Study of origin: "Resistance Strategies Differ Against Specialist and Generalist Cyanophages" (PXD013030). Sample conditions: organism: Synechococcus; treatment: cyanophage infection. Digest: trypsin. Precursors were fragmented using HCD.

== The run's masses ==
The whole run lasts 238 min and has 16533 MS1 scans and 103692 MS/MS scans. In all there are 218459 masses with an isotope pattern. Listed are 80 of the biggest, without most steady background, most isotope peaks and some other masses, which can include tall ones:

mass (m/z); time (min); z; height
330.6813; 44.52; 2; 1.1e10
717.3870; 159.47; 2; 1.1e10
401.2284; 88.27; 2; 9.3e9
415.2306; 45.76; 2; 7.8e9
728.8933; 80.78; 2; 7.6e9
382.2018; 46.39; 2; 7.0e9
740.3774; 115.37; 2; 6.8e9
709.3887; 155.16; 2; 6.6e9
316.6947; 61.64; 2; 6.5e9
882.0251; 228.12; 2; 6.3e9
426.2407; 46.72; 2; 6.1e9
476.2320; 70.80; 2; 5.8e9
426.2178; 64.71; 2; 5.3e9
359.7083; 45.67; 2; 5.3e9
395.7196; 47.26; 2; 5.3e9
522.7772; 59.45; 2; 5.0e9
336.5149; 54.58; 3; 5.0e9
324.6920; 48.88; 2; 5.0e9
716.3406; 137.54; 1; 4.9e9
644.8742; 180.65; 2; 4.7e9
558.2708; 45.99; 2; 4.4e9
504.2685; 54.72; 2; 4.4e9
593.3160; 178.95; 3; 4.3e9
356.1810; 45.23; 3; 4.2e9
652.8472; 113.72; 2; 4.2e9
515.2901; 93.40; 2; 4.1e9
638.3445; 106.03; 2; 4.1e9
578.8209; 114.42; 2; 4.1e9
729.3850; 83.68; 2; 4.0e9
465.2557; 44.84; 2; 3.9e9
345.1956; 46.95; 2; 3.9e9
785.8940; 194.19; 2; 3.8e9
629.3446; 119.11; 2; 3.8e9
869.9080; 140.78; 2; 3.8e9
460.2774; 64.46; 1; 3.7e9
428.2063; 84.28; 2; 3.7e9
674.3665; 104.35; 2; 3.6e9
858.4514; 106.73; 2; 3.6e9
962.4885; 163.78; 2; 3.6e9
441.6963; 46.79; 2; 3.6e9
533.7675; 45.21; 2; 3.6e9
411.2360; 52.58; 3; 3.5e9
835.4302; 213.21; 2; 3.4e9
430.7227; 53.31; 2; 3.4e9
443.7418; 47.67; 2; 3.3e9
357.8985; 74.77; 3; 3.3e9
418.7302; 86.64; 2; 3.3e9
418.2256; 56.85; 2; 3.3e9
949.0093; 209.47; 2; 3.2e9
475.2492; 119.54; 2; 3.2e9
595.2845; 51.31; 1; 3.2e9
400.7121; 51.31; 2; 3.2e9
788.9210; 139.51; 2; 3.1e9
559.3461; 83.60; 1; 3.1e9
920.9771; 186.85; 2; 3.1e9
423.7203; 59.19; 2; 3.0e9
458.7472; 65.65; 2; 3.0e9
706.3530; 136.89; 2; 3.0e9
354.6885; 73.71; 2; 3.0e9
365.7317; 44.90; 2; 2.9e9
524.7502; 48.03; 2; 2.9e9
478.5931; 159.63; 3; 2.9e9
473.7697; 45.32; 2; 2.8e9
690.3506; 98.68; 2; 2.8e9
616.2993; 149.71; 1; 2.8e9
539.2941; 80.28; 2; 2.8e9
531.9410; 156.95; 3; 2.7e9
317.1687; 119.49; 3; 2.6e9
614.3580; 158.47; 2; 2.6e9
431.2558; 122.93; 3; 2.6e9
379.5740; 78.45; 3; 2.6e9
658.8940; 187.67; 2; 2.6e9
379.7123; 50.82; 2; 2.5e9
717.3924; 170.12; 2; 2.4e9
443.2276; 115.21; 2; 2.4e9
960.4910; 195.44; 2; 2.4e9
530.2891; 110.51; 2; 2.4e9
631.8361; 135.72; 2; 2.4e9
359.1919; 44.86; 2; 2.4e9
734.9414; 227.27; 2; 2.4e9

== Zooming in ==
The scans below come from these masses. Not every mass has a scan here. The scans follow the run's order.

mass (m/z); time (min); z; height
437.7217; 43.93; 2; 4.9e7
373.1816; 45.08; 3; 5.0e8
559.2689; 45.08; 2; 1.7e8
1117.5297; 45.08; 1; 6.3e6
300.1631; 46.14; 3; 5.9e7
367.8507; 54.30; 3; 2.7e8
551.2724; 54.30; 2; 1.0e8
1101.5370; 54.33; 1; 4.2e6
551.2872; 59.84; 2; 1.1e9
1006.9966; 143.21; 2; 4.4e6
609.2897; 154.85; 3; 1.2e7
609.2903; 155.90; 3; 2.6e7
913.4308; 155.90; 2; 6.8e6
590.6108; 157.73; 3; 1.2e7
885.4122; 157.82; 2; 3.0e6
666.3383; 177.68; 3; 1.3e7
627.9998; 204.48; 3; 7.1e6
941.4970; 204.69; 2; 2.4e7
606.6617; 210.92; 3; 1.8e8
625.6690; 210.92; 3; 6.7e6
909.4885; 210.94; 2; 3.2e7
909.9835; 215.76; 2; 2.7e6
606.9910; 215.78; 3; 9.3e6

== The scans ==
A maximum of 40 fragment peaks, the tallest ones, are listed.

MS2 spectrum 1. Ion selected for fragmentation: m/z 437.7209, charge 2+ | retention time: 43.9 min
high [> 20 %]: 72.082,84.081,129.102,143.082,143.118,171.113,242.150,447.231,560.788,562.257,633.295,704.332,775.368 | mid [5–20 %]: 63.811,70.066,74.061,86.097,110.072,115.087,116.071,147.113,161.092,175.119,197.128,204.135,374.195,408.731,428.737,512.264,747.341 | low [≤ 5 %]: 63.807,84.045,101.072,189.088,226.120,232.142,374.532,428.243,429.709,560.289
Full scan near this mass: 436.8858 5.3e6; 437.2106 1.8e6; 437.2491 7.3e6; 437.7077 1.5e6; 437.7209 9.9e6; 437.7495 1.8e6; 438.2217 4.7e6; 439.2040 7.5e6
First choice: VAAADSQGR (prob. 99%)
Assigned peaks:
- imm V, 72.082
- imm Q-NH3, 84.045
- imm Q, 101.072
- int. AA-CO, 115.087
- int. AA, 143.082
- a2, 143.118
- b2, 171.113
- y1, 175.119
- y2, 232.142
- b3, 242.150
- y4, 447.231
- y5, 562.257
- y6, 633.295
- y7, 704.332
- y8, 775.368

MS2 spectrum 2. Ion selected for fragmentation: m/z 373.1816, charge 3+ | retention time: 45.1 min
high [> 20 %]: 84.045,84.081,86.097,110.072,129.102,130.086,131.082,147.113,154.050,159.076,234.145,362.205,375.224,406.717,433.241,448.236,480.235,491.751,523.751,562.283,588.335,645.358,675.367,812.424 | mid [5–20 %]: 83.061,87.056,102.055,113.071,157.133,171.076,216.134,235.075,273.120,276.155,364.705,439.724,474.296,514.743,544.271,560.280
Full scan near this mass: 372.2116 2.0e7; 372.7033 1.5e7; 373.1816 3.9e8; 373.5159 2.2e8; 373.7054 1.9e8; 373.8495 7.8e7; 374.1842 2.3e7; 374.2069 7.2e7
First choice: ASM[+15.9949]HLEAGASK (prob. 99%)
Assigned peaks:
- imm E-H2O, 84.045
- imm K-NH3, 84.081
- imm L/I, 86.097
- imm E, 102.055
- imm H, 110.072
- y1-H2O, 129.102
- y1-NH3, 130.086
- a2, 131.082
- y1, 147.113
- b2, 159.076
- y2-H2O, 216.134
- y2, 234.145
- int. SM[+15.9949], 235.075
- y4, 362.205
- y8++, 406.717
- y5, 433.241
- y9-CH4SO++, 448.236
- y9++, 480.235
- y10-CH4SO++, 491.751
- y10-H2O++, 514.743
- y10++, 523.751
- y6-H2O, 544.271
- y6, 562.283
- y7, 675.367
- y8, 812.424

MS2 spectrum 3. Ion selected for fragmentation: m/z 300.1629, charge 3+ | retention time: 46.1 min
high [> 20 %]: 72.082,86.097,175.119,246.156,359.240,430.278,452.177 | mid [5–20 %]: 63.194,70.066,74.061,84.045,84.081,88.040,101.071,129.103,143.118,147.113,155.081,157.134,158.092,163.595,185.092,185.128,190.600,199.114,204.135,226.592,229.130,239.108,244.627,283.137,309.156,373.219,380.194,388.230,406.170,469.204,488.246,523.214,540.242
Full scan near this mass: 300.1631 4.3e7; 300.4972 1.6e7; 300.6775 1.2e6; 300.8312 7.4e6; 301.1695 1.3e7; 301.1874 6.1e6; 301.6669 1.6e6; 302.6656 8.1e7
First choice: QPQDAAIR (prob. 50%); else QPQDAIAR (prob. 5%); else other (prob. 45%)
The peaks leave doubt about the order of one residue pair.
Assigned peaks (first sequence):
- imm P, 70.066
- imm Q-NH3, 84.045
- imm L/I, 86.097
- imm D, 88.040
- a1, 101.071
- int. AI-CO, 157.134
- y1-NH3, 158.092
- y1, 175.119
- int. AI, 185.128
- y3, 359.240
- y4, 430.278
- b4-NH3, 452.177
- b4, 469.204
- b5-NH3, 523.214
- b5, 540.242

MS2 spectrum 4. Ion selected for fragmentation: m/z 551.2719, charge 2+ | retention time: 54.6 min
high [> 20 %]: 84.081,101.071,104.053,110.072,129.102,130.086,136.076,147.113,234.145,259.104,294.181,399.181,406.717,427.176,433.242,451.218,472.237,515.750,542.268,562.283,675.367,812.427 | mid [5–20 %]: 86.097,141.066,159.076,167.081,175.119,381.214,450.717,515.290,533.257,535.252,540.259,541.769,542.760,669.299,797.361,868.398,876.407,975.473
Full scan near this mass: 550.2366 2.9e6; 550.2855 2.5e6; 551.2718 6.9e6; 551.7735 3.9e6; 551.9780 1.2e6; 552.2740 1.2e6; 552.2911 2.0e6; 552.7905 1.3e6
Compared with scan 2, the neutral mass is about 15.99 Da lighter. Recurring here: scan 2's b2, y1, y2, y5, y6, y7, y8 and y8++. Moved by the same mass, divided by the ion's charge: that scan's y9++ to 472.237, y10++ to 515.750.
First choice: ASMHLEAGASK (prob. 99%)
Assigned peaks:
- imm K-NH3, 84.081
- imm L/I, 86.097
- imm M, 104.053
- imm H, 110.072
- y1-H2O, 129.102
- y1-NH3, 130.086
- b2-H2O, 141.066
- y1, 147.113
- b2, 159.076
- y2, 234.145
- b8++, 399.181
- y8++, 406.717
- b4, 427.176
- y5, 433.242
- y9++, 472.237
- y10++, 515.750
- b5, 540.259
- precursor-H2O++, 542.268
- precursor-NH3++, 542.760
- y6, 562.283
- b6, 669.299
- y7, 675.367
- b8, 797.361
- y8, 812.427
- b9, 868.398

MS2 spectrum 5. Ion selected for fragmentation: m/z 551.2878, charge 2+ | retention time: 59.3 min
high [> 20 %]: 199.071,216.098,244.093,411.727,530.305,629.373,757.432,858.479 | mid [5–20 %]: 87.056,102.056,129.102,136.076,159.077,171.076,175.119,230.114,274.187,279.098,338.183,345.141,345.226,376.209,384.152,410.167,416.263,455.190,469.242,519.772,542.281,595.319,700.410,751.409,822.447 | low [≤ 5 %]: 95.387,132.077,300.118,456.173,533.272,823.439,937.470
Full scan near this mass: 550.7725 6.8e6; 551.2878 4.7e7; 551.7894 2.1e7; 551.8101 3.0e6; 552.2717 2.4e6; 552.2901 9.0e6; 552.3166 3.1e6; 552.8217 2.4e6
First choice: [+57.0215]-GETGAVNAAVR (prob. 50%); else GE[+57.0215]TGAVNAAVR (prob. 20%); else other (prob. 30%)
Localization is not certain.
Assigned peaks (first sequence):
- a1, 87.056
- imm E, 102.056
- int. TG, 159.077
- y1, 175.119
- a2, 216.098
- int. TGA, 230.114
- b2, 244.093
- y2, 274.187
- b3, 345.141
- y3, 345.226
- b4-H2O, 384.152
- y4, 416.263
- b5-H2O, 455.190
- y5, 530.305
- precursor-H2O++, 542.281
- y6, 629.373
- y7, 700.410
- y8, 757.432
- y9, 858.479

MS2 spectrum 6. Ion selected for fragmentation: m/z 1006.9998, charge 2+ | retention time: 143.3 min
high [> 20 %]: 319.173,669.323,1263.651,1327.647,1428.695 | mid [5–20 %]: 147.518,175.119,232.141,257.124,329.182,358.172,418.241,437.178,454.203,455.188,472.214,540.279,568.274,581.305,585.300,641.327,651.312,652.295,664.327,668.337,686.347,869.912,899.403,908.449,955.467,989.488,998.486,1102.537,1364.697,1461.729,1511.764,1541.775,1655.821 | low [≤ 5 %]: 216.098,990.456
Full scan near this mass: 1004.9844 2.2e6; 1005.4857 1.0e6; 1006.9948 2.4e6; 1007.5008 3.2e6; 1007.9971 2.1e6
First choice: AGQTNLTPQFM[+15.9949]QVYVSGR (prob. 99%)
Assigned peaks:
- y1, 175.119
- int. TN, 216.098
- y2, 232.141
- b3, 257.124
- y3, 319.173
- int. TNL, 329.182
- b4, 358.172
- y4, 418.241
- b5-H2O, 454.203
- b5-NH3, 455.188
- b5, 472.214
- b6-NH3, 568.274
- y5, 581.305
- b6, 585.300
- y11++, 664.327
- b7-H2O, 668.337
- b7-NH3, 669.323
- b7, 686.347
- y8, 955.467
- precursor-NH3++, 998.486
- y9, 1102.537
- y11-CH4SO, 1263.651
- y11, 1327.647
- y12-CH4SO, 1364.697
- y12, 1428.695
- y13, 1541.775
- y14, 1655.821

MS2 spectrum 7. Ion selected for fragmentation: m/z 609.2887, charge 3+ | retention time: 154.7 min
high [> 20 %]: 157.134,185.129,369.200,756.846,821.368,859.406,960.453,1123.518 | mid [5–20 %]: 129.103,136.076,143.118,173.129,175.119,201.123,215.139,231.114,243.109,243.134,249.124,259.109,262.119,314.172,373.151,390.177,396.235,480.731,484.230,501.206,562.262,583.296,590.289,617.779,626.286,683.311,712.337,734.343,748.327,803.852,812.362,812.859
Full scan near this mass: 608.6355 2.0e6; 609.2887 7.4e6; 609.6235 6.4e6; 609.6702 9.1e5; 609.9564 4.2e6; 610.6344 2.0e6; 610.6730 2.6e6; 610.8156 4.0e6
First choice: ALEFNQYTFEVDH[+57.0215]R (prob. 90%)
Assigned peaks:
- imm Y, 136.076
- a2, 157.134
- y1, 175.119
- b2, 185.129
- int. LE-CO, 215.139
- int. TF-H2O, 231.114
- int. NQ, 243.109
- int. LE, 243.134
- int. TF, 249.124
- int. FN, 262.119
- b3, 314.172
- y2, 369.200
- int. FNQ, 390.177
- y7++, 480.731
- y3, 484.230
- y8++, 562.262
- y4, 583.296
- y9-NH3++, 617.779
- y9++, 626.286
- y10++, 683.311
- y5, 712.337
- y11-NH3++, 748.327
- y11++, 756.846
- y12-H2O++, 812.362
- y12-NH3++, 812.859
- y12++, 821.368
- y6, 859.406
- y7, 960.453
- y8, 1123.518

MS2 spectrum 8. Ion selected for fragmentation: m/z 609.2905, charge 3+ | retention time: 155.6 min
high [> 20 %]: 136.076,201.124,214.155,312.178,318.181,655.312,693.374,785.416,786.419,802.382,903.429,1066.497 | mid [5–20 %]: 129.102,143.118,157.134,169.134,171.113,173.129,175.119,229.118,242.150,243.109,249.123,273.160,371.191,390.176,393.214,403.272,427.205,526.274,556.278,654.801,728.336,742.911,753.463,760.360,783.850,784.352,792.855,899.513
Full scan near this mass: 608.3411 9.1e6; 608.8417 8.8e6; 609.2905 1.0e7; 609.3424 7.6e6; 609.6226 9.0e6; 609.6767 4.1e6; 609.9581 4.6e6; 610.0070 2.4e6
First choice: [+57.0215]-ALEFNQYTFEVDHR (prob. 70%); else other (prob. 30%)
Assigned peaks:
- imm Y, 136.076
- y1, 175.119
- int. EV-CO, 201.124
- a2, 214.155
- int. EV, 229.118
- b2, 242.150
- int. NQ, 243.109
- int. TF, 249.123
- y2, 312.178
- b3, 371.191
- int. FNQ, 390.176
- y3, 427.205
- y4, 526.274
- y10++, 654.801
- y5, 655.312
- y11++, 728.336
- b6, 760.360
- y12-H2O++, 783.850
- y12-NH3++, 784.352
- y12++, 792.855
- y6, 802.382
- y7, 903.429
- y8, 1066.497

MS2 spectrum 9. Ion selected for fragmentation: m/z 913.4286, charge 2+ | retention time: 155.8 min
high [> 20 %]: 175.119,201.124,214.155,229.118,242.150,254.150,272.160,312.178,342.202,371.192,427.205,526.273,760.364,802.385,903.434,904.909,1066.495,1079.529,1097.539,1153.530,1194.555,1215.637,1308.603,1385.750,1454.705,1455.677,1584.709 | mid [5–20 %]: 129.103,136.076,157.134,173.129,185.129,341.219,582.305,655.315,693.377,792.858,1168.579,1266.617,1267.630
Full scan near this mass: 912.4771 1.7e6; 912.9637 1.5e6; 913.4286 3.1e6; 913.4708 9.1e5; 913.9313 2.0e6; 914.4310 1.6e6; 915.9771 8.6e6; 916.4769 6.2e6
First choice: [+57.0215]-ALEFNQYTFEVDHR (prob. 70%); else other (prob. 30%)
Assigned peaks:
- imm Y, 136.076
- y1, 175.119
- int. EV-CO, 201.124
- a2, 214.155
- int. EV, 229.118
- b2, 242.150
- y2, 312.178
- b3, 371.192
- y3, 427.205
- y4, 526.273
- y5, 655.315
- b6, 760.364
- y12++, 792.858
- y6, 802.385
- y7, 903.434
- precursor-NH3++, 904.909
- y8, 1066.495
- b9-H2O, 1153.530
- y9, 1194.555
- y10, 1308.603
- y11, 1455.677
- y12, 1584.709

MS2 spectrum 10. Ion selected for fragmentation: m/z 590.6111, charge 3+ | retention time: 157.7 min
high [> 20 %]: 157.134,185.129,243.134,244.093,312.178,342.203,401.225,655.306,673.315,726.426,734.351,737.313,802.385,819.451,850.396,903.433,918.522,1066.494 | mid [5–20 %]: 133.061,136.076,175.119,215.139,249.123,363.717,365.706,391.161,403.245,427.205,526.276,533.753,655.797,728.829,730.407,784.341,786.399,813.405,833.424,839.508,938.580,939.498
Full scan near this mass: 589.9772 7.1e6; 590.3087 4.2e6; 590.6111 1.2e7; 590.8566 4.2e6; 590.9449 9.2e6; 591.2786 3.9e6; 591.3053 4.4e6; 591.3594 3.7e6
Compared with scan 7, this peptide measures about 56.03 Da lighter. Recurring here: that scan's b2 and y1. Moved by the same mass, divided by the ion's charge: scan 7's y11++ to 728.829.
First choice: ALEFN[+0.9840]QYTFEVDHR (prob. 85%); else ALEFNQ[+0.9840]YTFEVDHR (prob. 10%)
Localization is not certain.
Assigned peaks (first sequence):
- imm Y, 136.076
- a2, 157.134
- y1, 175.119
- b2, 185.129
- int. LE-CO, 215.139
- int. LE, 243.134
- int. N[+0.9840]Q, 244.093
- int. TF, 249.123
- y2, 312.178
- int. FN[+0.9840]Q, 391.161
- y3, 427.205
- y4, 526.276
- y8++, 533.753
- y11++, 728.829
- y12-H2O++, 784.341
- y6, 802.385
- y7, 903.433
- y8, 1066.494

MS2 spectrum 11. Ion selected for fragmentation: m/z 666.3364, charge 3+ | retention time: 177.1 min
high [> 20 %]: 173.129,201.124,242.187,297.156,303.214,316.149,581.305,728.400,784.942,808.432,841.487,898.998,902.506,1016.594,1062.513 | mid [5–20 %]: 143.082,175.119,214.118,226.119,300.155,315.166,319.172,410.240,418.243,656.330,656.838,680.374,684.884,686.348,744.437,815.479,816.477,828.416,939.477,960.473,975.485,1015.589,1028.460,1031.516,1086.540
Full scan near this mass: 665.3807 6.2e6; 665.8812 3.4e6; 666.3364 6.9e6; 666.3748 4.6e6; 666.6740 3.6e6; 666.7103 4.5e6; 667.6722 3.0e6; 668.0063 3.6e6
Against scan 6, the neutral mass is about 16.00 Da lighter. The peaks in common include scan 6's b7, y1, y3, y4 and y5. Moved by the same mass, divided by the ion's charge: that scan's y8 to 939.477, y9 to 1086.540, y11++ to 656.330.
First choice: AGQTNLTPQFMQVYVSGR (prob. 99%)
Assigned peaks:
- y1, 175.119
- y3, 319.172
- y4, 418.243
- y5, 581.305
- y11++, 656.330
- y6, 680.374
- b7, 686.348
- y7, 808.432
- y8, 939.477
- y9, 1086.540
Probable co-eluting peptide: AAATISANASAIIR (2+), giving b2 143.082, b3 214.118, b4 315.166, y7 744.437, y8 815.479, y9 902.506, y10 1015.589

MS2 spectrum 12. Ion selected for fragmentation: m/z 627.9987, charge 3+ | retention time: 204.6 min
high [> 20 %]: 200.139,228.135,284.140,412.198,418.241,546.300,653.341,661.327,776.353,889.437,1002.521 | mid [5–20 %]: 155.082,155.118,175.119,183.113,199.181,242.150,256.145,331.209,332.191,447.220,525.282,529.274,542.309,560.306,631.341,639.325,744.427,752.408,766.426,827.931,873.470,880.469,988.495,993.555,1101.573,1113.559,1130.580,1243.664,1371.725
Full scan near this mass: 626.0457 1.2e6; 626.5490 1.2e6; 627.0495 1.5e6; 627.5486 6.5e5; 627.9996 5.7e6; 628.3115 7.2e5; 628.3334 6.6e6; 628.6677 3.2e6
First choice: NLPWQLQLLDDQSGVR (prob. 99%)
Assigned peaks:
- y1, 175.119
- a2, 200.139
- b2, 228.135
- int. QL, 242.150
- int. PW-CO, 256.145
- int. PW, 284.140
- y3, 331.209
- int. PWQ, 412.198
- y4, 418.241
- int. LPWQ, 525.282
- y5-NH3, 529.274
- y5, 546.300
- b5, 639.325
- int. PWQLQ, 653.341
- y6, 661.327
- b6, 752.408
- int. PWQLQL, 766.426
- y7, 776.353
- y14++, 827.931
- b7, 880.469
- y8, 889.437
- b8, 993.555
- y9, 1002.521
- y10-NH3, 1113.559
- y10, 1130.580
- y11, 1243.664
- y12, 1371.725

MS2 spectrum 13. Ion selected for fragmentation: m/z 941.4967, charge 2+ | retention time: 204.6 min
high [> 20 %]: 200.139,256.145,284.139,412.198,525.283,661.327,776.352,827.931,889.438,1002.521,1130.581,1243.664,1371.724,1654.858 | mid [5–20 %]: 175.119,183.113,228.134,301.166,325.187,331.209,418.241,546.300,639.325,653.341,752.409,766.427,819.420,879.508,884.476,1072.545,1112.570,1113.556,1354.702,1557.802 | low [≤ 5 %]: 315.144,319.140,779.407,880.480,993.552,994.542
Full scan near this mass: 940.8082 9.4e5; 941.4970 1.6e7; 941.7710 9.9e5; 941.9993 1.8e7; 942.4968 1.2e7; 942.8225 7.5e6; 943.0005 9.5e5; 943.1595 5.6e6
The same neutral mass as scan 12, at another charge and at about the same time. Shared peaks include that scan's y6, y7, y8, y9, y10, y11, y12 and y14++.
First choice: NLPWQLQLLDDQSGVR (prob. 99%)
Assigned peaks:
- y1, 175.119
- a2, 200.139
- b2, 228.134
- int. PW-CO, 256.145
- int. PW, 284.139
- int. WQ, 315.144
- b3, 325.187
- y3, 331.209
- int. PWQ, 412.198
- y4, 418.241
- int. LPWQ, 525.283
- y5, 546.300
- b5, 639.325
- int. PWQLQ, 653.341
- y6, 661.327
- b6, 752.409
- int. PWQLQL, 766.427
- y7, 776.352
- y13++, 779.407
- y14-NH3++, 819.420
- y14++, 827.931
- y15++, 884.476
- y8, 889.438
- b8, 993.552
- y9, 1002.521
- y10-H2O, 1112.570
- y10-NH3, 1113.556
- y10, 1130.581
- y11, 1243.664
- y12-NH3, 1354.702
- y12, 1371.724
- y13, 1557.802
- y14, 1654.858

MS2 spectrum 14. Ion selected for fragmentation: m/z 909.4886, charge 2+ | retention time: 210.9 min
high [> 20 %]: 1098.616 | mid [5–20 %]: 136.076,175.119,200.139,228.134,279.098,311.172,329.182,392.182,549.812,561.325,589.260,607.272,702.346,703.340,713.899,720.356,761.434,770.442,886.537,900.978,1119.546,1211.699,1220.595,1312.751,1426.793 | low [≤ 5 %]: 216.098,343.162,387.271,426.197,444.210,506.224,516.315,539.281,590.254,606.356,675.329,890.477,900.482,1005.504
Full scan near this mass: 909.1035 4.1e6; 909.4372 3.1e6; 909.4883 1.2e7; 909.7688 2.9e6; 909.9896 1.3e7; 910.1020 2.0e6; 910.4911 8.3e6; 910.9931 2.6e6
First choice: YDLNTLPDELKELVR (prob. 99%)
Assigned peaks:
- imm Y, 136.076
- y1, 175.119
- int. NT, 216.098
- b2, 279.098
- int. LNT-H2O, 311.172
- int. LNT, 329.182
- y3, 387.271
- b3, 392.182
- int. DLNT, 444.210
- b4, 506.224
- y4, 516.315
- y9++, 549.812
- b5-H2O, 589.260
- y10++, 606.356
- b5, 607.272
- b6-H2O, 702.346
- y12++, 713.899
- b6, 720.356
- y13-H2O++, 761.434
- y13++, 770.442
- y7, 886.537
- precursor-H2O++, 900.482
- precursor-NH3++, 900.978
- y9, 1098.616
- y10, 1211.699
- y11, 1312.751
- y12, 1426.793
Probable co-eluting peptide: NLDM[+15.9949]SMVDKVEQVTNDESIAMALR (3+), giving b2 228.134, b3 343.162, y8 890.477, y9 1005.504, y10 1119.546, y11 1220.595

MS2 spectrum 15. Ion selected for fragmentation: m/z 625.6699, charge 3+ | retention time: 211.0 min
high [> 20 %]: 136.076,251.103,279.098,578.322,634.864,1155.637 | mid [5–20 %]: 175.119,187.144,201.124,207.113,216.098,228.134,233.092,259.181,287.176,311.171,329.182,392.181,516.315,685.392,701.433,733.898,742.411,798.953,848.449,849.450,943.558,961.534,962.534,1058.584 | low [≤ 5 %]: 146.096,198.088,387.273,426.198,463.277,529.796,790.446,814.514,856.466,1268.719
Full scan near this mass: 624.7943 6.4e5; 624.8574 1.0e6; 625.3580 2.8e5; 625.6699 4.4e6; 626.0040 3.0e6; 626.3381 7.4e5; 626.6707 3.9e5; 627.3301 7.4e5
Compared with scan 14, this peptide measures about 57.03 Da heavier. Recurring here: that scan's b2, b3, y1, y3 and y4. Moved by the same mass, divided by the ion's charge: scan 14's y7 to 943.558, y9 to 1155.637, y9++ to 578.322, y10 to 1268.719, y10++ to 634.864.
First choice: YDLNTLPDELK[+57.0215]ELVR (prob. 75%); else other (prob. 25%)
Assigned peaks:
- imm Y, 136.076
- y1, 175.119
- int. NT-H2O, 198.088
- int. NT, 216.098
- int. LN, 228.134
- a2, 251.103
- b2, 279.098
- int. LNT-H2O, 311.171
- int. LNT, 329.182
- y3, 387.273
- b3, 392.181
- y7-H2O++, 463.277
- y4, 516.315
- y8++, 529.796
- y9++, 578.322
- y10++, 634.864
- y11++, 685.392
- y5, 701.433
- y12-NH3++, 733.898
- y12++, 742.411
- y13-NH3++, 790.446
- y13++, 798.953
- y6, 814.514
- y14++, 856.466
- y7, 943.558
- y8, 1058.584
- y9, 1155.637
- y10, 1268.719

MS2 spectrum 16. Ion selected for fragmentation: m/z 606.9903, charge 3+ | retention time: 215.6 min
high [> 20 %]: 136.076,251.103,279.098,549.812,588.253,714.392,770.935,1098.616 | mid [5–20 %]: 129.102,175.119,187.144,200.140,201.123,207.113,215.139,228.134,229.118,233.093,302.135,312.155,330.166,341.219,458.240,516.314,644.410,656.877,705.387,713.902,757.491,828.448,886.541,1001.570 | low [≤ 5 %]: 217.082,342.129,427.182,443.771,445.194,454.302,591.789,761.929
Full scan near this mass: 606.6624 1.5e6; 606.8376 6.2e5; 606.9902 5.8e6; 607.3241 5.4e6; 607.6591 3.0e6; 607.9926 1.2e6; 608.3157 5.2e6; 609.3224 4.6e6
Relative to scan 14, the neutral mass is about 0.99 Da heavier. The peaks in common include that scan's b2, y1, y4, y7, y9 and y9++. Moved by the same mass, divided by the ion's charge: that scan's y12++ to 714.392, y13++ to 770.935.
First choice: YDLN[+0.9840]TLPDELKELVR (prob. 98%)
Assigned peaks:
- imm Y, 136.076
- y1, 175.119
- int. TL-CO, 187.144
- int. DL-CO, 201.123
- int. TL, 215.139
- int. N[+0.9840]T, 217.082
- int. DL, 229.118
- a2, 251.103
- b2, 279.098
- int. LN[+0.9840]T-H2O, 312.155
- int. LN[+0.9840]T, 330.166
- int. PDE, 342.129
- y7++, 443.771
- int. DLN[+0.9840]T, 445.194
- y4, 516.314
- y9++, 549.812
- y5, 644.410
- y11++, 656.877
- y12-H2O++, 705.387
- y12++, 714.392
- y6, 757.491
- y13-H2O++, 761.929
- y13++, 770.935
- y14++, 828.448
- y7, 886.541
- y8, 1001.570
- y9, 1098.616

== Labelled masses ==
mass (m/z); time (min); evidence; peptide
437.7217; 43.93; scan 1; VAAADSQGR
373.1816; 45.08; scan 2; ASM[+15.9949]HLEAGASK
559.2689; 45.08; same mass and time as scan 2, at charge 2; ASM[+15.9949]HLEAGASK
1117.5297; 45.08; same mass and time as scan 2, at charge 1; ASM[+15.9949]HLEAGASK
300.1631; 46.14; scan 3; QPQDAAIR (uncertain)
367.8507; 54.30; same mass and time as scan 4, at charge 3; ASMHLEAGASK
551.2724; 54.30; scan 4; ASMHLEAGASK
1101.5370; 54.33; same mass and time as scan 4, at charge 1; ASMHLEAGASK
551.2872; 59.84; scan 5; [+57.0215]-GETGAVNAAVR (only a guess)
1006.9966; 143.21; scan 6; AGQTNLTPQFM[+15.9949]QVYVSGR
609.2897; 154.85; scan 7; ALEFNQYTFEVDH[+57.0215]R
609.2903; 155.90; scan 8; [+57.0215]-ALEFNQYTFEVDHR (uncertain)
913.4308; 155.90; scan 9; [+57.0215]-ALEFNQYTFEVDHR (uncertain)
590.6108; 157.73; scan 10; ALEFN[+0.9840]QYTFEVDHR (site uncertain)
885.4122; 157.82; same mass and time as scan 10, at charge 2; ALEFN[+0.9840]QYTFEVDHR (site uncertain)
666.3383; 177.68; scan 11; AGQTNLTPQFMQVYVSGR
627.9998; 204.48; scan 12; NLPWQLQLLDDQSGVR
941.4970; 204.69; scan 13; NLPWQLQLLDDQSGVR
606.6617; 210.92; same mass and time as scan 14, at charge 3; YDLNTLPDELKELVR
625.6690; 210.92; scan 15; YDLNTLPDELK[+57.0215]ELVR (uncertain)
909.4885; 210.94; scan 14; YDLNTLPDELKELVR
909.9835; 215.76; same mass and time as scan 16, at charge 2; YDLN[+0.9840]TLPDELKELVR
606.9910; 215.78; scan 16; YDLN[+0.9840]TLPDELKELVR